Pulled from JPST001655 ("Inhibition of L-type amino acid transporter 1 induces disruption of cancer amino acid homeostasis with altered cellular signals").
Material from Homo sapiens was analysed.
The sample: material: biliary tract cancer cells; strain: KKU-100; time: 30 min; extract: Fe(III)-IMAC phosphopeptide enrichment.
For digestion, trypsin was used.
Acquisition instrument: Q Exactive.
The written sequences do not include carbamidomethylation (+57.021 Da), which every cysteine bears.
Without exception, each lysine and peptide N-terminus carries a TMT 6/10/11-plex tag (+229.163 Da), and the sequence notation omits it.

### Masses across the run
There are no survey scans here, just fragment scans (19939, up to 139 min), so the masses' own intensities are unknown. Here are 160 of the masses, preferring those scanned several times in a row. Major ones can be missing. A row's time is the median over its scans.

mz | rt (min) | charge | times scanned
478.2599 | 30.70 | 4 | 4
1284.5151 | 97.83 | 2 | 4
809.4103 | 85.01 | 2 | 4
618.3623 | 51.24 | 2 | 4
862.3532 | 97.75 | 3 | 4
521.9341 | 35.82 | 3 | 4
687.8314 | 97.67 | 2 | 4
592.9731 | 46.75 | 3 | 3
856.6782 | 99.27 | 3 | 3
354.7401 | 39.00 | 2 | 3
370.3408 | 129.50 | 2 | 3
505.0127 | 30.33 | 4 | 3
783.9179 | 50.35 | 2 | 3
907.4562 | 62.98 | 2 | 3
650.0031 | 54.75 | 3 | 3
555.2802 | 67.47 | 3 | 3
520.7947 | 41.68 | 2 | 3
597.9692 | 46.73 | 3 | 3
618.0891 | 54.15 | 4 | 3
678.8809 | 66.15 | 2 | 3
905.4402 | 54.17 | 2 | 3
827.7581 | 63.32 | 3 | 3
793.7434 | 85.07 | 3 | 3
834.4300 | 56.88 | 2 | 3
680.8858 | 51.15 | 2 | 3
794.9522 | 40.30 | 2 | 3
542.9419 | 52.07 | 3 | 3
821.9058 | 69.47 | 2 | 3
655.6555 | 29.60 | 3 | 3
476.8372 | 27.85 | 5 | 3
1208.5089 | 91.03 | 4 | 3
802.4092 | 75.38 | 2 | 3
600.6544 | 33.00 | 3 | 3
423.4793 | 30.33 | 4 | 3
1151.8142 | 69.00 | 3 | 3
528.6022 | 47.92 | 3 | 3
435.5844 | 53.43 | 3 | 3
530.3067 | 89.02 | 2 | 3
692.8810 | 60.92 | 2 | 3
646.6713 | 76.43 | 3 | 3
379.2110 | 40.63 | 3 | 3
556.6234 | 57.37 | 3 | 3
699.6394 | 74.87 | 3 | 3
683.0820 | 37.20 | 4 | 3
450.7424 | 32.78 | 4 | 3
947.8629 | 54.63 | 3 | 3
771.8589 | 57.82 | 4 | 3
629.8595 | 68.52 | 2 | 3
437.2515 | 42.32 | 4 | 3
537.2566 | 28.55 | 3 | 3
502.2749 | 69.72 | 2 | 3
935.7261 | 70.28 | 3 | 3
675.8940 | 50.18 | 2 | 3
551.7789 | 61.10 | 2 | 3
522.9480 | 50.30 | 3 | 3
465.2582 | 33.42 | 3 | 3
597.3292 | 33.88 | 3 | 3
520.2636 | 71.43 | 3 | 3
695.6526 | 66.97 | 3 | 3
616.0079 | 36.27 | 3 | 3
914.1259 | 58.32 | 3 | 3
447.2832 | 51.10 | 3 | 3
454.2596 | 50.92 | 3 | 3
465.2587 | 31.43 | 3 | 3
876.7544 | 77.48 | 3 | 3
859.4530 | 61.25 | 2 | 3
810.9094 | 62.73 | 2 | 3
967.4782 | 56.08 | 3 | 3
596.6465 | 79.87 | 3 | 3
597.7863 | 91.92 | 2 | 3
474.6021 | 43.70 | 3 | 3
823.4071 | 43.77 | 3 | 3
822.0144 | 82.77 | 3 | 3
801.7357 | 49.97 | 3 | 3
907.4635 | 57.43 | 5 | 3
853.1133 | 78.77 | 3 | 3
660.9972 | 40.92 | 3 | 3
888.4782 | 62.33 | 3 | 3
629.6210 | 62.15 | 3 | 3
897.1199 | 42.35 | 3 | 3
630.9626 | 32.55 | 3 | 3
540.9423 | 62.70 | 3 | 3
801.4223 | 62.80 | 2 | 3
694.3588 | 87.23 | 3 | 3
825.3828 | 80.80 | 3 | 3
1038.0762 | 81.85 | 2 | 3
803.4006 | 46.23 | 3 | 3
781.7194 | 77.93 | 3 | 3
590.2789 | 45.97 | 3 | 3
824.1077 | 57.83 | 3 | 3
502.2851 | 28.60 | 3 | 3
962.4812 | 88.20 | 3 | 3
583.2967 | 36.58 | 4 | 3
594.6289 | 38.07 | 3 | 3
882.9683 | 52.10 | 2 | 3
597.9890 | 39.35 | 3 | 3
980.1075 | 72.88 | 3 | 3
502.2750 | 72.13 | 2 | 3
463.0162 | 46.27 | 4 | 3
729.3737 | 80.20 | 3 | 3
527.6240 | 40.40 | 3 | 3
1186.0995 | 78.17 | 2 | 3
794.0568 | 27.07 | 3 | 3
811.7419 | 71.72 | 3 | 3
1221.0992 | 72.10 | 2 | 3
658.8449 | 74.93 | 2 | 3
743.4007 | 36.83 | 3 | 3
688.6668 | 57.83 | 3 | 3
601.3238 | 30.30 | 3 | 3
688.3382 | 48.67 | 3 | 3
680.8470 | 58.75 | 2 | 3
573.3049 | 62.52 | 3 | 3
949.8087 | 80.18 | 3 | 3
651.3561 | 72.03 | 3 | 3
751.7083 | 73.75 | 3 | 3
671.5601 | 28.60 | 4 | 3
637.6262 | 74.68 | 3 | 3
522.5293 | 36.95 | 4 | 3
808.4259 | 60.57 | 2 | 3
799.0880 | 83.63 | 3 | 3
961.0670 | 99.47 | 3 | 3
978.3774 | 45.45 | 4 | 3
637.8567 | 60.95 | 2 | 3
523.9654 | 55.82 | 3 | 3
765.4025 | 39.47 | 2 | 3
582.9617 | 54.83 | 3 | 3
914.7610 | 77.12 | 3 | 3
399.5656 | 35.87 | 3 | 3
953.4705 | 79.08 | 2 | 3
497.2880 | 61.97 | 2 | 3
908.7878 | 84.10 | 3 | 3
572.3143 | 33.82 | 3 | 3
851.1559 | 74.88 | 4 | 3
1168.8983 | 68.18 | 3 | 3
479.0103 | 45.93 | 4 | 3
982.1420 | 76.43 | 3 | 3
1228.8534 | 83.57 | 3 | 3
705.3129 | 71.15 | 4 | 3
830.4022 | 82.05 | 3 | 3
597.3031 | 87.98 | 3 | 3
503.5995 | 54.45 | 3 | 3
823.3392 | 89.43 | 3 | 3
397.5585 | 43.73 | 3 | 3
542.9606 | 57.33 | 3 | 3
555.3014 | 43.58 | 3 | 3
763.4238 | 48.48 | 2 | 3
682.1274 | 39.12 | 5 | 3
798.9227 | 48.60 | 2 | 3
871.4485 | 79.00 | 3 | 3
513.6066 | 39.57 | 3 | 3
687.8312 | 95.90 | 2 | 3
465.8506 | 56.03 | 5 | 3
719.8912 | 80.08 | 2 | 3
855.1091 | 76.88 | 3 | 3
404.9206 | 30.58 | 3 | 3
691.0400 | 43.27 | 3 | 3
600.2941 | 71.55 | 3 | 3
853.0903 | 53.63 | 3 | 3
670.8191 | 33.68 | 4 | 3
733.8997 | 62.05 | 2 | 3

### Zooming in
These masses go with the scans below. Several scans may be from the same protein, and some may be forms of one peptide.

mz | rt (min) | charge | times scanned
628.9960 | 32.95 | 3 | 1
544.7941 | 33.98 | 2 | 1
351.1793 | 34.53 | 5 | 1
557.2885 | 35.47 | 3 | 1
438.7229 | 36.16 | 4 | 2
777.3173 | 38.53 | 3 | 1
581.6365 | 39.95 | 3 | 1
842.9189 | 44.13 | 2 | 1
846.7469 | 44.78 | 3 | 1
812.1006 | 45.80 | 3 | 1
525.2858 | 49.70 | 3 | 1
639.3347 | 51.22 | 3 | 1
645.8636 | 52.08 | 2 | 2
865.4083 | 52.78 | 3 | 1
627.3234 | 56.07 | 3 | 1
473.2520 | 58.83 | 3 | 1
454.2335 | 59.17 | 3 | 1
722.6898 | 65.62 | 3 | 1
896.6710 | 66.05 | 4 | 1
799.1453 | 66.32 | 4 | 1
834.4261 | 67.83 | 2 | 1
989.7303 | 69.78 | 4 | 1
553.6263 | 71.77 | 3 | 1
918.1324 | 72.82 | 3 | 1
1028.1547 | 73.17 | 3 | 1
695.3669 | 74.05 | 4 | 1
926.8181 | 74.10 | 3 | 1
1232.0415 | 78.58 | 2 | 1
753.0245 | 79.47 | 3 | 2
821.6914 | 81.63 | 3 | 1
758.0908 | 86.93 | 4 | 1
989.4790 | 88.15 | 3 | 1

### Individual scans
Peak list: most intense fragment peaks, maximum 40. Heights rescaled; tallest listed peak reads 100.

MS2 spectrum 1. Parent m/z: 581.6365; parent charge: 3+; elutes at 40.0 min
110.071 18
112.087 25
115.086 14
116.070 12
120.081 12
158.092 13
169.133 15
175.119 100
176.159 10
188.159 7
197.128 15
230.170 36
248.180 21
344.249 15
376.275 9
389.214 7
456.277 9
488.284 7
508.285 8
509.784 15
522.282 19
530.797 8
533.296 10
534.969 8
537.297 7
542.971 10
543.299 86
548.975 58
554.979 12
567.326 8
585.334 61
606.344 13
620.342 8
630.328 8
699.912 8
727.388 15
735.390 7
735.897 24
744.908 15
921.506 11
Identified fragments: 175.119: y1 +R, 389.214: y3 +VD, 488.284: y4 +V, 585.334: y5 +P, 522.282: y9++, 158.092: y1-NH3, 567.326: y5-H2O, 630.328: y11-H3PO4++, 530.797: b7-H3PO4++, 735.897: b11-H3PO4++, 548.975: precursor-H3PO4+++, 169.133: internal-PV-CO, 197.128: internal-PV, 112.087: imm. R-NH3, 120.081: imm. F, 230.170: intact tag
Ranking:
* RS[+79.9663]FSSQRPVVDR (confidence 35%)
* RSFSS[+79.9663]QRPVVDR (confidence 30%)
* RSFS[+79.9663]SQRPVVDR (confidence 30%)
These differ only in where the modification sits.
From: Protein PRRC2B (PRRC2B, Q5JSZ5)

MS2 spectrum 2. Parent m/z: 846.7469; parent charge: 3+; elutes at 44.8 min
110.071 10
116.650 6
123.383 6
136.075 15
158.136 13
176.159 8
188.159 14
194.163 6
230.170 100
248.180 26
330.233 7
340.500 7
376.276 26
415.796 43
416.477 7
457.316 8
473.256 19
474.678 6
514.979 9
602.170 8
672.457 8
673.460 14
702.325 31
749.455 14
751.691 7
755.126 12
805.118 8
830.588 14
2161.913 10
Identified fragments: 376.276: y1 +K, 830.588: y3 +PK, 415.796: y3++, 473.256: b3 +GAD, 702.325: b5 +ND, 457.316: y4-H3PO4++, 330.233: a2, 136.075: imm. Y, 230.170: intact tag
Ranking:
* GADNDGSGSESGYTT[+79.9663]PKK (confidence 80%)
From: FMR1-interacting protein NUFIP2 (NUFIP2, Q7Z417), if the peptide is right

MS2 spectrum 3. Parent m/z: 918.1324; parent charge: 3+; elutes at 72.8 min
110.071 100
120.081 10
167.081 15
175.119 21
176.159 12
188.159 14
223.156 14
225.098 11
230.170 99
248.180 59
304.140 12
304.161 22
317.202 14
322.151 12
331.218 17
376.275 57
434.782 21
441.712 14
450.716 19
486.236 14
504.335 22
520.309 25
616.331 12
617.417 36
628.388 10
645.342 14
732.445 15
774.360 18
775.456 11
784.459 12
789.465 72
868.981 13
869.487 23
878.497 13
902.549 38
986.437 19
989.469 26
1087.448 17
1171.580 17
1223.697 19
Identified fragments: 376.275: y1 +K, 504.335: y2 +Q, 617.417: y3 +L, 732.445: y4 +D, 789.465: y5 +G, 902.549: y6 +I, 520.309: y7++ +H, 1223.697: y9 +PS, 868.981: y14++, 317.202: b1 +S, 1087.448: b9, 645.342: b5-H3PO4, 989.469: b9-H3PO4, 225.098: internal-SH, 304.140: internal-PSH-H2O, 322.151: internal-PSH, 110.071: imm. H, 230.170: intact tag, 869.487: y14++ isotope
Ranking:
* SGTTS[+79.9663]ESGALSLEPSHIGDLQK (confidence 35%)
* SGTT[+79.9663]SESGALSLEPSHIGDLQK (confidence 25%)
* SGT[+79.9663]TSESGALSLEPSHIGDLQK (confidence 20%)
* SGTTSES[+79.9663]GALSLEPSHIGDLQK (confidence 15%)
These differ only in where the modification sits.
From: FMR1-interacting protein NUFIP2 (NUFIP2, Q7Z417)

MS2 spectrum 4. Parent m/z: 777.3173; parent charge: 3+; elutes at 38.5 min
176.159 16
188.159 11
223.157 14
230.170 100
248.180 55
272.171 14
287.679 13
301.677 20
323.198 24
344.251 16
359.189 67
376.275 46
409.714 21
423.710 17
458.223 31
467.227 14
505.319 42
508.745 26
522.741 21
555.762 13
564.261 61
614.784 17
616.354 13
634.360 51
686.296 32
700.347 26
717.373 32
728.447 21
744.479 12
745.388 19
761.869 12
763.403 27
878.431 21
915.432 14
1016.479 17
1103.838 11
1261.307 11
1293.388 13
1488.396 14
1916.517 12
Identified fragments: 376.275: y1 +K, 505.319: y2 +E, 634.360: y3 +E, 763.403: y4 +E, 878.431: y5 +D, 301.677: b3++ +RSE, 717.373: b4 +D, 359.189: b4++, 423.710: b5++ +E, 616.354: y3-H2O, 745.388: y4-H2O, 700.347: b4-NH3, 915.432: b6-H3PO4, 458.223: b6-H3PO4++, 522.741: b7-H3PO4++, 230.170: intact tag
Ranking:
* RSEDES[+79.9663]ET[+79.9663]EDEEEK (confidence 99%)
From: DNA replication licensing factor MCM3 (MCM3, P25205)

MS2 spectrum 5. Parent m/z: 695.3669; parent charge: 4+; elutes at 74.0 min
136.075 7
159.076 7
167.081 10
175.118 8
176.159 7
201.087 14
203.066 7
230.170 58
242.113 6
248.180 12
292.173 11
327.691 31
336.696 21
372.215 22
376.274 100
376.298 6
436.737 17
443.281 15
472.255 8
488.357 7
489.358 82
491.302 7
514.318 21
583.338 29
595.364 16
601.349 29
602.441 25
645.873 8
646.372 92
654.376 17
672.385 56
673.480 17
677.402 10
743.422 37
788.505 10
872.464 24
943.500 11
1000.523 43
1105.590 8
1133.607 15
Identified fragments: 376.274: y1 +K, 489.358: y2 +L, 602.441: y3 +L, 673.480: y4 +A, 788.505: y5 +D, 1105.590: y8 +DSD, 443.281: b3 +AAA, 514.318: b4 +A, 601.349: b5 +S, 672.385: b6 +A, 743.422: b7 +A, 872.464: b8 +E, 943.500: b9 +A, 1000.523: b10 +G, 583.338: b5-H2O, 654.376: b6-H2O, 159.076: internal-AS, 201.087: internal-AE, 203.066: internal-DS, 230.170: intact tag
Ranking:
* AAAASAAEAGIATTGTEDSDDALLK (confidence 99%)
From: 26S proteasome non-ATPase regulatory subunit 4 (PSMD4, P55036) (or a close relative)

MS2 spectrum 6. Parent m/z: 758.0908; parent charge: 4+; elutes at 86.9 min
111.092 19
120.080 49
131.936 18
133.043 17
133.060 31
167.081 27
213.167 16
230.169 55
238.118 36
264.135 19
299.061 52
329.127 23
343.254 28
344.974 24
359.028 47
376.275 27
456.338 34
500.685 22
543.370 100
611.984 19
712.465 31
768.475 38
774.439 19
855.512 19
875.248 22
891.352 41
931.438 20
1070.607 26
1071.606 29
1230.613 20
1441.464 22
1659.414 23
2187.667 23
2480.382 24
Identified fragments: 133.060: y1 +N, 343.254: b1 +L, 456.338: b2 +L, 543.370: b3 +S, 768.475: b6 +PAG, 855.512: b7 +S, 1070.607: b10 +SGA, 329.127: internal-PAC, 120.080: imm. F, 133.043: imm. C(cam), 230.169: intact tag, 1071.606: b10 isotope
Ranking:
* LLSPAGSSGAPAS[+79.9663]PACSSPPSSEFMDVN (confidence 40%)
* LLSPAGSSGAPASPACSS[+79.9663]PPSSEFMDVN (confidence 25%)
* LLSPAGSSGAPASPACSSPPSS[+79.9663]EFMDVN (confidence 10%)
* LLSPAGSSGAPASPACSSPPS[+79.9663]SEFMDVN (confidence 10%)
These differ only in where the modification sits.
From: Ubiquitin carboxyl-terminal hydrolase 11 (USP11, P51784)

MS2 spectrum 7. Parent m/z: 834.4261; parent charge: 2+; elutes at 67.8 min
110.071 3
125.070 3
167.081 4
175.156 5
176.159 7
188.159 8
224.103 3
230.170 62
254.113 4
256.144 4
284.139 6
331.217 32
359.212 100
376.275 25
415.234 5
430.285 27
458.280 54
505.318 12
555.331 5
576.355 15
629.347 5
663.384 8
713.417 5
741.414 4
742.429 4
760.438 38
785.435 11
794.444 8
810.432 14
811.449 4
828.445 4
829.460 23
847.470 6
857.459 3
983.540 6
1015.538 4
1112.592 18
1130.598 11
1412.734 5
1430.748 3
Identified fragments: 376.275: y1 +K, 505.318: y2 +E, 576.355: y3 +A, 663.384: y4 +S, 760.438: y5 +P, 359.212: b1 +E, 458.280: b2 +V, 555.331: b3 +P, 741.414: b4 +W, 742.429: y5-H2O, 829.460: y6-H3PO4, 415.234: y6-H3PO4++, 1015.538: y7-H3PO4, 1112.592: y8-H3PO4, 810.432: b5-H3PO4, 331.217: a1, 430.285: a2, 713.417: a4, 785.435: precursor-H3PO4++, 256.144: internal-PW-CO, 284.139: internal-PW, 230.170: intact tag
Ranking:
* EVPWS[+79.9663]PSAEK (confidence 99%)
From: Protein PRRC2B (PRRC2B, Q5JSZ5)

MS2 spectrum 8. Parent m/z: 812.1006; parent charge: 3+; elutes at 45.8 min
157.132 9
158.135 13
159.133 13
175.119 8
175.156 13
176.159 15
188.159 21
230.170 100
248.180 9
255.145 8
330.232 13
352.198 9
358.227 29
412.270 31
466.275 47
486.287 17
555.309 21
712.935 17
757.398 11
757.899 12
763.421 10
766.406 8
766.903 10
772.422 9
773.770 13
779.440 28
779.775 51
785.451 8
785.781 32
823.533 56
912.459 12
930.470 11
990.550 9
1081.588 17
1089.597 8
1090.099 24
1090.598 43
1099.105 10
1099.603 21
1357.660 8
Identified fragments: 175.119: y1 +R, 466.275: y4 +PPP, 823.533: y5 +K, 412.270: y5++, 712.935: y8++ +KED, 358.227: b1 +Q, 486.287: b2 +Q, 255.145: y2-NH3, 352.198: y3-NH3, 555.309: b3-H3PO4, 912.459: b6-H3PO4, 757.398: b9-H3PO4++, 330.232: a1, 779.440: precursor-H3PO4+++, 230.170: intact tag, 757.899: b9-H3PO4++ isotope, 779.775: precursor-H3PO4+++ isotope
Ranking:
* QQS[+79.9663]IEDKEDKPPPR (confidence 99%)
From: Protein PRRC2B (PRRC2B, Q5JSZ5)

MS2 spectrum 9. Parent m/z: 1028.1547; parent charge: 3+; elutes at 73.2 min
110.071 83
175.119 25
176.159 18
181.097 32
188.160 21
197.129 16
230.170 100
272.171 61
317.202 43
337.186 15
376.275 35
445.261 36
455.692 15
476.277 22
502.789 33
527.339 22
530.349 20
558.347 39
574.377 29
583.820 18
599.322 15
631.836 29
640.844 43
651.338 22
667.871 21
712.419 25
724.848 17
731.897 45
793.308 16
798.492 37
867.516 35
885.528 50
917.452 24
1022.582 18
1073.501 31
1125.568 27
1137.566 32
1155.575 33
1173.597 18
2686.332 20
Identified fragments: 175.119: y1 +R, 272.171: y2 +P, 317.202: b1 +S, 527.339: b3 +PL, 798.492: b6 +LSA, 885.528: b7 +S, 1022.582: b8 +H, 583.820: b10++ +SG, 640.844: b11++ +N, 1155.575: y10-H3PO4, 867.516: b7-H2O, 502.789: b8-H2O++, 631.836: b11-H2O++, 731.897: b13-H3PO4++, 599.322: internal-PPYLQ, 110.071: imm. H, 230.170: intact tag
Ranking:
* SPLLSASHSGNVT[+79.9663]PTAPPYLQESS[+79.9663]PR (confidence 60%)
* SPLLSASHSGNVT[+79.9663]PTAPPYLQES[+79.9663]SPR (confidence 15%)
* SPLLSASHSGNVT[+79.9663]PT[+79.9663]APPYLQESSPR (confidence 10%)
These differ only in where the modification sits.
From: Type 2 phosphatidylinositol 4,5-bisphosphate 4-phosphatase (PIP4P2, Q8N4L2)

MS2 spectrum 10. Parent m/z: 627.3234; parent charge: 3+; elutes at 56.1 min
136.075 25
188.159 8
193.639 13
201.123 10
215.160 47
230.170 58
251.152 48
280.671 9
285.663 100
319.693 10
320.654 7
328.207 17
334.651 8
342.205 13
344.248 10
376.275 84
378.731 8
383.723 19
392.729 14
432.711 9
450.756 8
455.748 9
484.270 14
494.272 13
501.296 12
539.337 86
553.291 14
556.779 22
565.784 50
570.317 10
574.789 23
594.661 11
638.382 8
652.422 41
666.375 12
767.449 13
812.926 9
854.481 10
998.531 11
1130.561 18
Identified fragments: 376.275: y1 +K, 539.337: y2 +Y, 652.422: y3 +L, 767.449: y4 +D, 854.481: y5 +S, 998.531: y7 +GS, 193.639: b1++ +R, 501.296: b2 +D, 251.152: b2++, 334.651: b3++ +S[+79.9663], 484.270: b2-NH3, 570.317: b3-H3PO4, 285.663: b3-H3PO4++, 342.205: b4-H3PO4++, 392.729: b5-H3PO4++, 432.711: b5-H2O++, 1130.561: b9-H3PO4, 565.784: b9-H3PO4++, 594.661: precursor-H3PO4+++, 136.075: imm. Y, 230.170: intact tag
Ranking:
* RDS[+79.9663]LTGSSDLYK (confidence 99%)
From: Pumilio homolog 1 (PUM1, Q14671)

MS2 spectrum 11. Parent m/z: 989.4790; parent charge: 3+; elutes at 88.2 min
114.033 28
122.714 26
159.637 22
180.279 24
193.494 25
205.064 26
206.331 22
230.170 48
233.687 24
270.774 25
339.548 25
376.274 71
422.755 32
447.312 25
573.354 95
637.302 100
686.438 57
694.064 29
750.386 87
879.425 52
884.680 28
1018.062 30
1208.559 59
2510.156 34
Identified fragments: 376.274: y1 +K, 447.312: y2 +A, 637.302: b3 +DYE, 750.386: b4 +I, 879.425: b5 +E, 1208.559: b8 +SQN, 573.354: y4-H3PO4, 686.438: y5-H3PO4, 230.170: intact tag
Ranking:
* DYEIESQNPLAS[+79.9663]PTNTLLGS[+79.9663]AK (confidence 65%)
* DYEIESQNPLASPTNT[+79.9663]LLGS[+79.9663]AK (confidence 10%)
* DYEIESQNPLASPT[+79.9663]NTLLGS[+79.9663]AK (confidence 10%)
These differ only in where the modification sits.
From: FMR1-interacting protein NUFIP2 (NUFIP2, Q7Z417)

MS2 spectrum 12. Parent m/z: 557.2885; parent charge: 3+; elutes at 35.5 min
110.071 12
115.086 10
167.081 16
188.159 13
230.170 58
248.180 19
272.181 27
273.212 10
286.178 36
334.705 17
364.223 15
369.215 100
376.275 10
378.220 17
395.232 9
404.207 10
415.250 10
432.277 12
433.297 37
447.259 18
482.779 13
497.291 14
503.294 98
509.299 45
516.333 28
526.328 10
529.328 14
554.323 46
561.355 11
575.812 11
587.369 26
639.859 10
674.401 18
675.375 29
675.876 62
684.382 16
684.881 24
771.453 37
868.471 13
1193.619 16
Identified fragments: 376.275: y1 +K, 433.297: y2 +G, 415.250: b3 +AGG, 286.178: b4++ +R, 334.705: b5++ +P, 516.333: y3-CH4SO, 587.369: y4-CH4SO, 674.401: y5-CH4SO, 771.453: y6-CH4SO, 554.323: b4-NH3, 369.215: b6-H3PO4++, 273.212: a1, 230.170: intact tag
Ranking:
* AGGRPS[+79.9663]PSAM[+15.9949]GK (confidence 90%)
* AGGRPSPS[+79.9663]AM[+15.9949]GK (confidence 10%)
These differ only in where the modification sits.
From: La-related protein 4B (LARP4B, Q92615)

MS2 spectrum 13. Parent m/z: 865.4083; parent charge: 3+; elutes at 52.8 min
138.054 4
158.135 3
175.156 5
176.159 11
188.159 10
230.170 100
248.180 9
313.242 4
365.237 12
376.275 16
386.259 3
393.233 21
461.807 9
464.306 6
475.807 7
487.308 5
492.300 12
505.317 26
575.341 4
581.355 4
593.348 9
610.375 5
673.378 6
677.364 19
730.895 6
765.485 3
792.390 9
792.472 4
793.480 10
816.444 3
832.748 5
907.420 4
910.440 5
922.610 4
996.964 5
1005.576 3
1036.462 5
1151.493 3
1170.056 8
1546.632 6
Identified fragments: 376.275: y1 +K, 505.317: y2 +E, 677.364: y4 +GD, 792.390: y5 +D, 907.420: y6 +D, 1036.462: y7 +E, 1151.493: y8 +D, 393.233: b1 +Y, 492.300: b2 +V, 593.348: b3 +T, 475.807: b4++ +K, 581.355: b6++ +PN, 487.308: y2-H2O, 1546.632: y12-H3PO4, 575.341: b3-H2O, 673.378: b8-H3PO4++, 730.895: b9-H3PO4++, 910.440: b12-H3PO4++, 365.237: a1, 464.306: a2, 832.748: precursor-H3PO4+++, 230.170: intact tag
Ranking:
* YVTKPNS[+79.9663]DDEDDGDEK (confidence 99%)
From: Ubiquitin carboxyl-terminal hydrolase 11 (USP11, P51784)

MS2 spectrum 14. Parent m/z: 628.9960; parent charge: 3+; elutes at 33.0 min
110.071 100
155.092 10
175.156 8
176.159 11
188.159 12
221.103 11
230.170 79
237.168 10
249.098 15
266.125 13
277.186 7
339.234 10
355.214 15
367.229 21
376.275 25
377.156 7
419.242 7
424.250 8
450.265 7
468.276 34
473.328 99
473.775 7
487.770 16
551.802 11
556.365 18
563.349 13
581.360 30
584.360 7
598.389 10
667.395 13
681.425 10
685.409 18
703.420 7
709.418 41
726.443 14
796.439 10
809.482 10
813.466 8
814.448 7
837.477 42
Identified fragments: 376.275: y1 +K, 473.328: y2 +P, 237.168: y2++, 367.229: b1 +H, 468.276: b2 +T, 581.360: b3 +L, 709.418: b4 +Q, 355.214: b4++, 837.477: b5 +Q, 419.242: b5++, 487.770: b6++ +H, 551.802: b7++ +Q, 556.365: y3-H3PO4, 685.409: y4-H3PO4, 813.466: y5-H3PO4, 450.265: b2-H2O, 563.349: b3-H2O, 339.234: a1, 681.425: a4, 809.482: a5, 266.125: internal-QH, 110.071: imm. H, 230.170: intact tag
Ranking:
* HTLQQHQET[+79.9663]PK (confidence 99%)
From: FMR1-interacting protein NUFIP2 (NUFIP2, Q7Z417)

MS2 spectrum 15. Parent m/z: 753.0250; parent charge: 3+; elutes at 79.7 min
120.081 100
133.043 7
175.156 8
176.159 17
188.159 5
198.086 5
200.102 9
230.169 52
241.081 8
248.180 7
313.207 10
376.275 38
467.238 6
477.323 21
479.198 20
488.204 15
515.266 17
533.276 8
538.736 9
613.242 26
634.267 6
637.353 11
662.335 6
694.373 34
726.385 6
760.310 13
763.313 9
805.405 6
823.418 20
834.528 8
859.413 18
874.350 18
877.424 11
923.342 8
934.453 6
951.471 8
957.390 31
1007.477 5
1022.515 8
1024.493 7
Identified fragments: 376.275: y1 +K, 477.323: y2 +T, 637.353: y3 +C, 694.373: y4 +G, 823.418: y5 +E, 951.471: y6 +Q, 1022.515: y7 +A, 613.242: b3 +T[+79.9663]SD, 760.310: b4 +F, 874.350: b5 +N, 805.405: y5-H2O, 934.453: y6-NH3, 467.238: y6-H2O++, 515.266: b3-H3PO4, 662.335: b4-H3PO4, 877.424: b6-H3PO4, 957.390: b6-H2O, 1024.493: b7-H3PO4, 200.102: internal-AQ, 120.081: imm. F, 133.043: imm. C(cam), 230.169: intact tag
Ranking:
* T[+79.9663]SDFNTFLAQEGCTK (confidence 55%)
* TS[+79.9663]DFNTFLAQEGCTK (confidence 40%)
These differ only in where the modification sits.
From: Cysteine and histidine-rich domain-containing protein 1 (CHORDC1, Q9UHD1)

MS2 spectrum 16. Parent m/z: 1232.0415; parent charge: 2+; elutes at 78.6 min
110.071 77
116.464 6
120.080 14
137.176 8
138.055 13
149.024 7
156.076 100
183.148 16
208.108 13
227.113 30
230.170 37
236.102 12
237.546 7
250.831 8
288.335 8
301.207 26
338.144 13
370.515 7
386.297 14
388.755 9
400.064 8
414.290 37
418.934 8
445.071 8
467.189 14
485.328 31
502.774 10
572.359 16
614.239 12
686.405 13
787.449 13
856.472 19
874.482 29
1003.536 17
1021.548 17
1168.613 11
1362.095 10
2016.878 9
Identified fragments: 156.076: y1 +H, 227.113: y2 +A, 614.239: y5 +EEE, 301.207: b1 +A, 414.290: b2 +L, 485.328: b3 +A, 572.359: b4 +S, 686.405: b5 +N, 787.449: b6 +T, 874.482: b7 +S, 1021.548: b8 +F, 1168.613: b9 +F, 338.144: y3-H2O, 467.189: y4-H2O, 856.472: b7-H2O, 1003.536: b8-H2O, 386.297: a2, 110.071: imm. H, 120.080: imm. F, 230.170: intact tag
Ranking:
* ALASNTSFFSGCS[+79.9663]PIEEEAH (confidence 70%)
* ALASNTSFFS[+79.9663]GCSPIEEEAH (confidence 30%)
These differ only in where the modification sits.
From: Chromosome-associated kinesin KIF4A (KIF4A, O95239) (or a close relative)

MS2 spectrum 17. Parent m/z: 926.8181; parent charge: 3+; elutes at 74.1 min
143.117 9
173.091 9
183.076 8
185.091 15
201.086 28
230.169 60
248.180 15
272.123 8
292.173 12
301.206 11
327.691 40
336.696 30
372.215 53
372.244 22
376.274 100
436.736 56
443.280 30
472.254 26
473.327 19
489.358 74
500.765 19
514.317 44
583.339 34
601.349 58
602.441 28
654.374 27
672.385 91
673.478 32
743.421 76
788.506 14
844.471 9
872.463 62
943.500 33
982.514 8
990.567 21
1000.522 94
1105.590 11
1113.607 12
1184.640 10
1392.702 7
Same neutral mass as scan 5, in a different charge state and at about the same time. The peaks in common include scan 5's b9, b10, y1, y2, y3, y4, y5 and y8.
Identified fragments: 376.274: y1 +K, 489.358: y2 +L, 602.441: y3 +L, 673.478: y4 +A, 788.506: y5 +D, 990.567: y7 +SD, 1105.590: y8 +D, 1392.702: y11 +GTE, 301.206: b1 +A, 372.244: b2 +A, 443.280: b3 +A, 514.317: b4 +A, 601.349: b5 +S, 672.385: b6 +A, 743.421: b7 +A, 872.463: b8 +E, 943.500: b9 +A, 1000.522: b10 +G, 1113.607: b11 +I, 1184.640: b12 +A, 583.339: b5-H2O, 654.374: b6-H2O, 982.514: b10-H2O, 844.471: a8, 173.091: internal-AT, 183.076: internal-AE-H2O, 201.086: internal-AE, 272.123: internal-AAE, 230.169: intact tag
Ranking:
* AAAASAAEAGIATTGTEDSDDALLK (confidence 99%)
From: 26S proteasome non-ATPase regulatory subunit 4 (PSMD4, P55036) (or a close relative)

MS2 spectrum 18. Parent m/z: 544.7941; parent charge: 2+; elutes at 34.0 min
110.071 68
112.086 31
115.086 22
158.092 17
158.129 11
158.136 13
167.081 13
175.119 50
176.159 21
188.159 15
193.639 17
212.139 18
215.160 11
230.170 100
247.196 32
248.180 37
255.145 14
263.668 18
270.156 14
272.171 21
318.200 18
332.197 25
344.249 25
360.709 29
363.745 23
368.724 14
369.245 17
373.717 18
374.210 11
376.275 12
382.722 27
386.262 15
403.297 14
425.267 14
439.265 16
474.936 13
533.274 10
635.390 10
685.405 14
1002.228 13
Identified fragments: none made
Ranking: not identified

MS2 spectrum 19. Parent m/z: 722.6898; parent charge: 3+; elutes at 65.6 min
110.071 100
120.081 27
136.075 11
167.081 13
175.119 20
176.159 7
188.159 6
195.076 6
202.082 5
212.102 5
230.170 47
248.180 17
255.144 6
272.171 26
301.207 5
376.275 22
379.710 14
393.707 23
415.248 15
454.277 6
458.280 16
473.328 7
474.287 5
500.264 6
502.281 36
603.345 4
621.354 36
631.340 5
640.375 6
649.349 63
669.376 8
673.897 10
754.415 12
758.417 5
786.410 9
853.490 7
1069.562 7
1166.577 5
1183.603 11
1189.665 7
Identified fragments: 175.119: y1 +R, 272.171: y2 +P, 415.248: b2 +GQ, 502.281: b3 +S, 649.349: b4 +F, 786.410: b5 +H, 393.707: b5++, 500.264: b7++ +VN, 255.144: y2-NH3, 454.277: y4-H3PO4, 640.375: y6-H3PO4, 754.415: y7-H3PO4, 853.490: y8-H3PO4, 1069.562: y10-H3PO4, 1183.603: y11-H3PO4, 631.340: b4-H2O, 474.287: a3, 621.354: a4, 758.417: a5, 202.082: internal-NS, 110.071: imm. H, 120.081: imm. F, 230.170: intact tag
Ranking:
* GQSFHVNSEVNSVLS[+79.9663]PR (confidence 95%)
From: Pumilio homolog 1 (PUM1, Q14671)

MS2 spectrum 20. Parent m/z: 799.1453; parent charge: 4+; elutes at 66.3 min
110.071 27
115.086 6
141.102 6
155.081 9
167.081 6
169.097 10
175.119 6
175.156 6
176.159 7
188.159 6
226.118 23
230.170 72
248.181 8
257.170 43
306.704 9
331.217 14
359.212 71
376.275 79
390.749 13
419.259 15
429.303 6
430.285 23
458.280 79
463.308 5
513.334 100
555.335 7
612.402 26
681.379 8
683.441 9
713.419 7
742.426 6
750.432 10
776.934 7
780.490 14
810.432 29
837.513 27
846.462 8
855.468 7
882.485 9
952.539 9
Against scan 7, the neutral mass is about 1525.71 Da heavier. Shared peaks include that scan's b1, b2, b3 and y1.
Identified fragments: 376.275: y1 +K, 513.334: y2 +H, 257.170: y2++, 612.402: y3 +V, 306.704: y3++, 683.441: y4 +A, 780.490: y5 +P, 390.749: y5++, 837.513: y6 +G, 419.259: y6++, 952.539: y7 +N[+0.9840], 359.212: b1 +E, 458.280: b2 +V, 555.335: b3 +P, 810.432: b5-H3PO4, 331.217: a1, 430.285: a2, 141.102: internal-PA-CO, 155.081: internal-GP, 169.097: internal-PA, 226.118: internal-PQ, 429.303: internal-KA, 110.071: imm. H, 230.170: intact tag
Ranking:
* EVPWS[+79.9663]PS[+79.9663]AEKASPQEN[+0.9840]GPAVHK (confidence 85%)
From: Protein PRRC2B (PRRC2B, Q5JSZ5)

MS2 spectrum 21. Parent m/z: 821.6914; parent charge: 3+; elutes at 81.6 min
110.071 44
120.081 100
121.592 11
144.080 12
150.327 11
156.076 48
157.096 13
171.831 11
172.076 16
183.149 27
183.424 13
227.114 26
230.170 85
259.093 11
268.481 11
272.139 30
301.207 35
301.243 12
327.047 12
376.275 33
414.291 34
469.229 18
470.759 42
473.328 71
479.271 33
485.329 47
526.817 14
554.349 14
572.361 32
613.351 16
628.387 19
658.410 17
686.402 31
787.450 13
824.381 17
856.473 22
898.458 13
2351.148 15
Identified fragments: 156.076: y1 +H, 227.114: y2 +A, 824.381: y7, 301.207: b1 +A, 414.291: b2 +L, 485.329: b3 +A, 572.361: b4 +S, 686.402: b5 +N, 787.450: b6 +T, 554.349: b4-H2O, 856.473: b7-H2O, 658.410: a5, 259.093: internal-EE, 469.229: internal-PIEE, 110.071: imm. H, 120.081: imm. F, 230.170: intact tag
Ranking:
* ALASNTSFFSGCS[+79.9663]PIEEEAH (confidence 55%)
* ALASNTS[+79.9663]FFSGCSPIEEEAH (confidence 20%)
* ALASNTSFFS[+79.9663]GCSPIEEEAH (confidence 15%)
These differ only in where the modification sits.
From: Chromosome-associated kinesin KIF4A (KIF4A, O95239) (or a close relative)

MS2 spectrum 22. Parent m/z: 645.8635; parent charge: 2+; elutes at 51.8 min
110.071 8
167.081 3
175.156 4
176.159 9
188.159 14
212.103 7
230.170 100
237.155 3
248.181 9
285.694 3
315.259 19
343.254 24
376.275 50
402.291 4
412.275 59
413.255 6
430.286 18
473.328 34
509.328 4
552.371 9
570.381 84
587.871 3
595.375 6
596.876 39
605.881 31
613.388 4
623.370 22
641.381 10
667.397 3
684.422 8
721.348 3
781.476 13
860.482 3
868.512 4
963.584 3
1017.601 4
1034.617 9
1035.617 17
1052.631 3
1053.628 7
Identified fragments: 376.275: y1 +K, 473.328: y2 +P, 570.381: y3 +P, 684.422: y4 +N, 781.476: y5 +P, 343.254: b1 +L, 721.348: b4 +S[+79.9663]PN, 552.371: y3-H2O, 667.397: y4-NH3, 412.275: b2-H3PO4, 509.328: b3-H3PO4, 623.370: b4-H3PO4, 315.259: a1, 596.876: precursor-H3PO4++, 212.103: internal-PN, 230.170: intact tag
Ranking:
* LS[+79.9663]PNPPK (confidence 99%)
From: SWI/SNF-related matrix-associated actin-dependent regulator of chromatin subfamily A member 2 (SMARCA2, P51531)

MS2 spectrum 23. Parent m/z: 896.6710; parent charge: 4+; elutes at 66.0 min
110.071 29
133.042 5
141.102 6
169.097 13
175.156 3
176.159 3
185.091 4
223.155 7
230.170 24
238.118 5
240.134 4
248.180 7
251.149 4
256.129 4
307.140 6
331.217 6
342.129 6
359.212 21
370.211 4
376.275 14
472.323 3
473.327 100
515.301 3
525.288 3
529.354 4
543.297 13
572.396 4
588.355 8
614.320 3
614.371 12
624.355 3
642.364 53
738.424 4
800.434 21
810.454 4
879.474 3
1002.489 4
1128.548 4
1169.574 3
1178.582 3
Identified fragments: 376.275: y1 +K, 473.327: y2 +P, 588.355: y3 +D, 800.434: y5 +PD, 359.212: b1 +E, 543.297: b3 +PS, 642.364: b4 +V, 810.454: b6 +PA, 1128.548: b9 +SCA, 525.288: b3-H2O, 624.355: b4-H2O, 879.474: b7-H2O, 1002.489: b17-H3PO4++, 331.217: a1, 515.301: a3, 614.371: a4, 141.102: internal-PA-CO, 169.097: internal-PA, 185.091: internal-PS, 223.155: internal-HL-CO, 238.118: internal-PAS-H2O, 251.149: internal-HL, 256.129: internal-PAS, 110.071: imm. H, 133.042: imm. C(cam), 230.170: intact tag
Ranking:
* EPSVPASCAVSATYERS[+79.9663]PS[+79.9663]PAHLPDDPK (confidence 45%)
* EPSVPASCAVS[+79.9663]ATYERSPS[+79.9663]PAHLPDDPK (confidence 10%)
* EPSVPASCAVSAT[+79.9663]YERSPS[+79.9663]PAHLPDDPK (confidence 5%)
* EPSVPASCAVS[+79.9663]ATYERS[+79.9663]PSPAHLPDDPK (confidence 5%)
These differ only in where the modification sits.
From: La-related protein 4B (LARP4B, Q92615), if the peptide is right

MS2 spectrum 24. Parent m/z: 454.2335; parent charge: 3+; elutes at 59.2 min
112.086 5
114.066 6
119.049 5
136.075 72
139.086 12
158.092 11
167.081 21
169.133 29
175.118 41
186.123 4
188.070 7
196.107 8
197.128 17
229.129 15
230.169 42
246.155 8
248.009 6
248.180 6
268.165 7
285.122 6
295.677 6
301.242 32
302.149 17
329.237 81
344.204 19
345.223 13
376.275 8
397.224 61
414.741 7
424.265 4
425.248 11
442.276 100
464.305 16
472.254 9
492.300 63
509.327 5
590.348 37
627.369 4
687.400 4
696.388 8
Identified fragments: 175.118: y1 +R, 246.155: y2 +A, 345.223: y3 +V, 442.276: y4 +P, 329.237: b1 +V, 492.300: b2 +Y, 158.092: y1-NH3, 229.129: y2-NH3, 424.265: y4-H2O, 425.248: y4-NH3, 301.242: a1, 464.305: a2, 627.369: a3, 169.133: internal-PV-CO, 197.128: internal-PV, 268.165: internal-PVA, 112.086: imm. R-NH3, 136.075: imm. Y, 230.169: intact tag
Ranking:
* VYYS[+79.9663]PPVAR (confidence 95%)
From: Microtubule cross-linking factor 2 (MTCL2, O94964)

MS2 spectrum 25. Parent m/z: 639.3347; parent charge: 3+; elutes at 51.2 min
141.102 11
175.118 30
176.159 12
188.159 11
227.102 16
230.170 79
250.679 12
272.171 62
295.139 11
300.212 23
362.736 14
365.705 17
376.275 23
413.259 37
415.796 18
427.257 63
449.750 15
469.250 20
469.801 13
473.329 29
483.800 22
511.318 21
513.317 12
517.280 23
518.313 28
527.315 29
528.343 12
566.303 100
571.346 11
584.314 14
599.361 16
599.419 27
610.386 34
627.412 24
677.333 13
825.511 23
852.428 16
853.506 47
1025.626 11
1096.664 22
Identified fragments: 175.118: y1 +R, 272.171: y2 +P, 528.343: b3 +RAA, 627.412: b4 +V, 362.736: b5++ +P, 853.506: b6 +E, 427.257: b6++, 483.800: b7++ +L, 527.315: b8++ +S, 469.250: y5-H3PO4, 566.303: y6-H3PO4, 852.428: y9-H3PO4, 511.318: b3-NH3, 610.386: b4-NH3, 518.313: b8-H2O++, 599.419: a4, 825.511: a6, 227.102: internal-PE, 230.170: intact tag
Ranking:
* RAAVPELSAQPAGS[+79.9663]PR (confidence 98%)
From: Wilms tumor protein 1-interacting protein (WTIP, A6NIX2)

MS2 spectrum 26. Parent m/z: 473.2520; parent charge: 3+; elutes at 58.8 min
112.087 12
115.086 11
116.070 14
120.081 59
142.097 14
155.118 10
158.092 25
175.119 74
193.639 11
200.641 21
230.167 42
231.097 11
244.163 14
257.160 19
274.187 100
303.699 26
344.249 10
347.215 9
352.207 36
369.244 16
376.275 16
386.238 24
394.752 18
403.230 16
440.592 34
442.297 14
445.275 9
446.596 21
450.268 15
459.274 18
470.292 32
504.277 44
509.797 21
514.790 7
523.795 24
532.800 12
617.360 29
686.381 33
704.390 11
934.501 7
Identified fragments: 175.119: y1 +R, 274.187: y2 +V, 403.230: y3 +E, 504.277: y4 +T, 617.360: y5 +L, 193.639: b1++ +R, 244.163: b2++ +T, 158.092: y1-NH3, 257.160: y2-NH3, 686.381: y6-H3PO4, 934.501: y8-H3PO4, 470.292: b2-NH3, 352.207: b4-H3PO4++, 459.274: b6-H3PO4++, 523.795: b7-H3PO4++, 440.592: precursor-H3PO4+++, 231.097: internal-TE, 112.087: imm. R-NH3, 120.081: imm. F
Ranking:
* RTFS[+79.9663]LTEVR (confidence 98%)
From: Chromosome-associated kinesin KIF4A (KIF4A, O95239)

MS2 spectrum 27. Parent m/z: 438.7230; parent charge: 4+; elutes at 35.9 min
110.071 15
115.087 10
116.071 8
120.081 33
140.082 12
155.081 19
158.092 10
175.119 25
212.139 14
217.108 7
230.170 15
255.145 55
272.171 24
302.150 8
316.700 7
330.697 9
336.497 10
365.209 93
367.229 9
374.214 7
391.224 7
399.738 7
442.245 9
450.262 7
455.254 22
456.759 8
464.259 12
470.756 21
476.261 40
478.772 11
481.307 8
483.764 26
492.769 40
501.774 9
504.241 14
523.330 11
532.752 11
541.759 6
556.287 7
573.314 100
Identified fragments: 175.119: y1 +R, 272.171: y2 +P, 476.261: y4 +GF, 573.314: y5 +P, 367.229: b1 +H, 523.330: b2 +R, 330.697: b3++ +H, 541.759: b7++, 158.092: y1-NH3, 255.145: y2-NH3, 556.287: y5-NH3, 365.209: b4-H3PO4++, 464.259: b6-H3PO4++, 504.241: b6-H2O++, 492.769: b7-H3PO4++, 532.752: b7-H2O++, 155.081: internal-GP, 302.150: internal-PGF, 110.071: imm. H, 120.081: imm. F, 230.170: intact tag
Ranking:
* HRHS[+79.9663]PTGPPGFPR (confidence 95%)
* HRHSPT[+79.9663]GPPGFPR (confidence 5%)
These differ only in where the modification sits.
From: RNA-binding protein 10 (RBM10, P98175)

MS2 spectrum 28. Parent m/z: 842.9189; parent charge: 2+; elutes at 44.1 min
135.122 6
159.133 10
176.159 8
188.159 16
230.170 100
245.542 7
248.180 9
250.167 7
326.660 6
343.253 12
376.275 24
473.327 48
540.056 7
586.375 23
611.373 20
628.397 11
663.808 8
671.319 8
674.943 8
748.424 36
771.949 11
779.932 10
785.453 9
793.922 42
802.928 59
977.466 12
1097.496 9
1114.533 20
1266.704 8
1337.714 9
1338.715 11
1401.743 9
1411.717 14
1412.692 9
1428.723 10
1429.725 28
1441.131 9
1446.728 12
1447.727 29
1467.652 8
Identified fragments: 376.275: y1 +K, 473.327: y2 +P, 343.253: b1 +I, 628.397: b3 +ER, 611.373: b3-NH3, 1114.533: b7-H3PO4, 793.922: precursor-H3PO4++, 230.170: intact tag
Ranking:
* IERPCCS[+79.9663]PK (confidence 70%)
From: Microtubule cross-linking factor 2 (MTCL2, O94964), if the peptide is right

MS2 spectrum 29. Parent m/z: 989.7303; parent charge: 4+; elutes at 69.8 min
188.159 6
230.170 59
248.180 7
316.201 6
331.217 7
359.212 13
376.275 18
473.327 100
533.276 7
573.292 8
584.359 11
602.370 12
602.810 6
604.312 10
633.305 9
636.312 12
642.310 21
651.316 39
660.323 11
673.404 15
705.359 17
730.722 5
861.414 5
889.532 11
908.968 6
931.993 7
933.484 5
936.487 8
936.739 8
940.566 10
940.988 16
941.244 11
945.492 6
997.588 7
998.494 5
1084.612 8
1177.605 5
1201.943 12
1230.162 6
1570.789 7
Identified fragments: 376.275: y1 +K, 473.327: y2 +P, 602.370: y3 +E, 673.404: y4 +A, 940.566: y7 +PGL, 997.588: y8 +G, 1084.612: y9 +S, 1570.789: y13, 1230.162: y19++, 359.212: b1 +E, 533.276: b3 +SS, 604.312: b4 +A, 705.359: b5 +T, 584.359: y3-H2O, 861.414: b7-H3PO4, 573.292: b9-H3PO4++, 331.217: a1, 889.532: internal-PYGTLK, 230.170: intact tag
Ranking:
* ESSATSS[+79.9663]QRSS[+79.9663]PYGTLKPEEMSGPGLAEPK (confidence 25%)
* ESSATS[+79.9663]SQRSS[+79.9663]PYGTLKPEEMSGPGLAEPK (confidence 20%)
* ESSATSS[+79.9663]QRSSPYGT[+79.9663]LKPEEMSGPGLAEPK (confidence 5%)
* ESSATSS[+79.9663]QRSSPY[+79.9663]GTLKPEEMSGPGLAEPK (confidence 5%)
These differ only in where the modification sits.
From: Protein PRRC2B (PRRC2B, Q5JSZ5), if the peptide is right

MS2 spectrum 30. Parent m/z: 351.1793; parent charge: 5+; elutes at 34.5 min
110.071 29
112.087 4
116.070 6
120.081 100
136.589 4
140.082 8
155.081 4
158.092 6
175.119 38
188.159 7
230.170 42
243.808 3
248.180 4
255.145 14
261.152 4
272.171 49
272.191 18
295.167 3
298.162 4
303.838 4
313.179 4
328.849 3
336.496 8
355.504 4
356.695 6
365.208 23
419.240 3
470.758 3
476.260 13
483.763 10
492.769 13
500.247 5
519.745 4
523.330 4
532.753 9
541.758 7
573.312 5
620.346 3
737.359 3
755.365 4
Same neutral mass as scan 27, at another charge. Shared peaks include that scan's b2, b7++, y1, y2, y4 and y5.
Identified fragments: 175.119: y1 +R, 272.171: y2 +P, 136.589: y2++, 419.240: y3 +F, 476.260: y4 +G, 573.312: y5 +P, 523.330: b2 +HR, 541.758: b7++, 158.092: y1-NH3, 255.145: y2-NH3, 365.208: b4-H3PO4++, 492.769: b7-H3PO4++, 532.753: b7-H2O++, 155.081: internal-GP, 110.071: imm. H, 112.087: imm. R-NH3, 120.081: imm. F, 230.170: intact tag
Ranking:
* HRHS[+79.9663]PTGPPGFPR (confidence 98%)
From: RNA-binding protein 10 (RBM10, P98175)

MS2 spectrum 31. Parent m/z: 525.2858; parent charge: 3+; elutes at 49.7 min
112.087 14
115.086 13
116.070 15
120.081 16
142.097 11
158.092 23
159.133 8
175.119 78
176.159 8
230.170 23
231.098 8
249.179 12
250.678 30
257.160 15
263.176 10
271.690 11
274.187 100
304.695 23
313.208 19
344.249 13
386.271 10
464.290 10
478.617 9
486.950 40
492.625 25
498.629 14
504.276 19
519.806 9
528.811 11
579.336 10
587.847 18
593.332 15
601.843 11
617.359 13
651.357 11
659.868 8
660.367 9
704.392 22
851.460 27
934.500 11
Against scan 26, the neutral mass is about 156.10 Da heavier. Shared peaks include scan 26's y1, y2, y4 and y5. Shifted by that mass, divided by the ion's charge: that scan's b1++ to 271.690 (b2++ here).
Identified fragments: 175.119: y1 +R, 274.187: y2 +V, 504.276: y4 +TE, 617.359: y5 +L, 704.392: y6 +S, 851.460: y7 +F, 386.271: b1 +R, 271.690: b2++ +R, 158.092: y1-NH3, 257.160: y2-NH3, 934.500: y8-H3PO4, 263.176: b2-NH3++, 313.208: b3-H3PO4++, 601.843: b8-H3PO4++, 492.625: precursor-H3PO4+++, 231.098: internal-TE, 112.087: imm. R-NH3, 120.081: imm. F, 230.170: intact tag
Ranking:
* RRT[+79.9663]FSLTEVR (confidence 99%)
From: Chromosome-associated kinesin KIF4A (KIF4A, O95239)

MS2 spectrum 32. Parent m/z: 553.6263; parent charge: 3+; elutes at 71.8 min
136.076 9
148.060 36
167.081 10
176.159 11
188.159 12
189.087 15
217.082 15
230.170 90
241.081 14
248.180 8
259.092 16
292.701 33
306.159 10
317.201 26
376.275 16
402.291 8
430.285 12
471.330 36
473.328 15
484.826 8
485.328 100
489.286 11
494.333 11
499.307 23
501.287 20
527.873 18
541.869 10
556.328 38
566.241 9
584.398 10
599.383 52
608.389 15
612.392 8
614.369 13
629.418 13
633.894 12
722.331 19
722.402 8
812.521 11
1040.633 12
Identified fragments: 148.060: y1 +E, 317.201: b1 +S, 430.285: b2 +I, 259.092: y2-H2O, 499.307: b3-H3PO4, 612.392: b4-H3PO4, 485.328: b5-H3PO4++, 541.869: b6-H3PO4++, 599.383: b7-H3PO4++, 402.291: a2, 230.170: intact tag
Ranking:
* SIS[+79.9663]LKLDSEE (confidence 99%)
From: Membrane-associated phosphatidylinositol transfer protein 1 (PITPNM1, O00562)

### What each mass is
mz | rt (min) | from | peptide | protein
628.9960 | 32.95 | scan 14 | HTLQQHQET[+79.9663]PK | NUFIP2
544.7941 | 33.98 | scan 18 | not assigned | -
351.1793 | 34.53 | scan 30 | HRHS[+79.9663]PTGPPGFPR | RBM10
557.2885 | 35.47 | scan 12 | AGGRPS[+79.9663]PSAM[+15.9949]GK (site uncertain) | LARP4B
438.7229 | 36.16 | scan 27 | HRHS[+79.9663]PTGPPGFPR (site uncertain) | RBM10
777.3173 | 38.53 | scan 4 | RSEDES[+79.9663]ET[+79.9663]EDEEEK | MCM3
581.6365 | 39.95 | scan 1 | RS[+79.9663]FSSQRPVVDR (site uncertain) | PRRC2B
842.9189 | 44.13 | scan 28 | IERPCCS[+79.9663]PK (uncertain) | MTCL2, if the peptide is right
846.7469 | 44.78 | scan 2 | GADNDGSGSESGYTT[+79.9663]PKK (uncertain) | NUFIP2, if the peptide is right
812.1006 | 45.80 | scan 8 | QQS[+79.9663]IEDKEDKPPPR | PRRC2B
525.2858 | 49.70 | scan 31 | RRT[+79.9663]FSLTEVR | KIF4A
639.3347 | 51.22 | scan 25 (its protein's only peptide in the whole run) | RAAVPELSAQPAGS[+79.9663]PR | WTIP (rests on one peptide)
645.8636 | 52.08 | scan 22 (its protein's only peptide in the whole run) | LS[+79.9663]PNPPK | SMARCA2 (rests on one peptide)
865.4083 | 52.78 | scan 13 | YVTKPNS[+79.9663]DDEDDGDEK | USP11
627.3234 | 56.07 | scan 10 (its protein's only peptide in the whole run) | RDS[+79.9663]LTGSSDLYK | PUM1 (rests on one peptide)
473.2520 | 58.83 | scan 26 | RTFS[+79.9663]LTEVR | KIF4A
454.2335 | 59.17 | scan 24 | VYYS[+79.9663]PPVAR | MTCL2
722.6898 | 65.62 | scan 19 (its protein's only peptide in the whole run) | GQSFHVNSEVNSVLS[+79.9663]PR | PUM1 (rests on one peptide)
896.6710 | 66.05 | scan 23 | EPSVPASCAVSATYERS[+79.9663]PS[+79.9663]PAHLPDDPK (only a guess) | LARP4B, if the peptide is right
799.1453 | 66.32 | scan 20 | EVPWS[+79.9663]PS[+79.9663]AEKASPQEN[+0.9840]GPAVHK | PRRC2B
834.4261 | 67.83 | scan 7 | EVPWS[+79.9663]PSAEK | PRRC2B
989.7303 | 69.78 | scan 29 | ESSATSS[+79.9663]QRSS[+79.9663]PYGTLKPEEMSGPGLAEPK (only a guess) | PRRC2B, if the peptide is right
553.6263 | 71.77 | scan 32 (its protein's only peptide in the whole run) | SIS[+79.9663]LKLDSEE | PITPNM1 (rests on one peptide)
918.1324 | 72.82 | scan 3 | SGTTS[+79.9663]ESGALSLEPSHIGDLQK (site uncertain) | NUFIP2
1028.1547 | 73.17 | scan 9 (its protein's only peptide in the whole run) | SPLLSASHSGNVT[+79.9663]PTAPPYLQESS[+79.9663]PR (site uncertain) | PIP4P2 (rests on one peptide)
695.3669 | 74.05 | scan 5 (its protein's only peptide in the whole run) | AAAASAAEAGIATTGTEDSDDALLK | PSMD4 (or a close relative) (rests on one peptide)
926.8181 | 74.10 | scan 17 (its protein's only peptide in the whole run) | AAAASAAEAGIATTGTEDSDDALLK | PSMD4 (or a close relative) (rests on one peptide)
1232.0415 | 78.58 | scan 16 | ALASNTSFFSGCS[+79.9663]PIEEEAH (site uncertain) | KIF4A (or a close relative)
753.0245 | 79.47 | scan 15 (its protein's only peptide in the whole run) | T[+79.9663]SDFNTFLAQEGCTK (site uncertain) | CHORDC1 (rests on one peptide)
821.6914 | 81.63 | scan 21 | ALASNTSFFSGCS[+79.9663]PIEEEAH (site uncertain) | KIF4A (or a close relative)
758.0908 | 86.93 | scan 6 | LLSPAGSSGAPAS[+79.9663]PACSSPPSSEFMDVN (site uncertain) | USP11
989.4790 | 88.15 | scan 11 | DYEIESQNPLAS[+79.9663]PTNTLLGS[+79.9663]AK (site uncertain) | NUFIP2

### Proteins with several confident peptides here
- Scans 1, 7, 8 and 20: 4 peptides of Protein PRRC2B (PRRC2B, Q5JSZ5). These scans cover residues 478-491, 552-573 and 1419-1430 of its 2229 residues. Scan 29 may belong here too.
- Scans 3, 11 and 14: 3 peptides of FMR1-interacting protein NUFIP2 (NUFIP2, Q7Z417). These scans cover residues 79-89, 582-603 and 618-639 of its 695 residues. Scan 2 may belong here too.
- Scans 6 and 13: 2 peptides of Ubiquitin carboxyl-terminal hydrolase 11 (USP11, P51784). These scans cover residues 642-657 and 936-963 of its 963 residues.
- Scans 10 and 19: 2 peptides of Pumilio homolog 1 (PUM1, Q14671). These scans cover residues 195-211 and 707-718 of its 1186 residues.
- Scans 16, 21, 26 and 31: 3 peptides of Chromosome-associated kinesin KIF4A (KIF4A, O95239). These scans cover residues 797-806 and 1213-1232 of its 1232 residues. 1 of the peptides could also come from a close relative.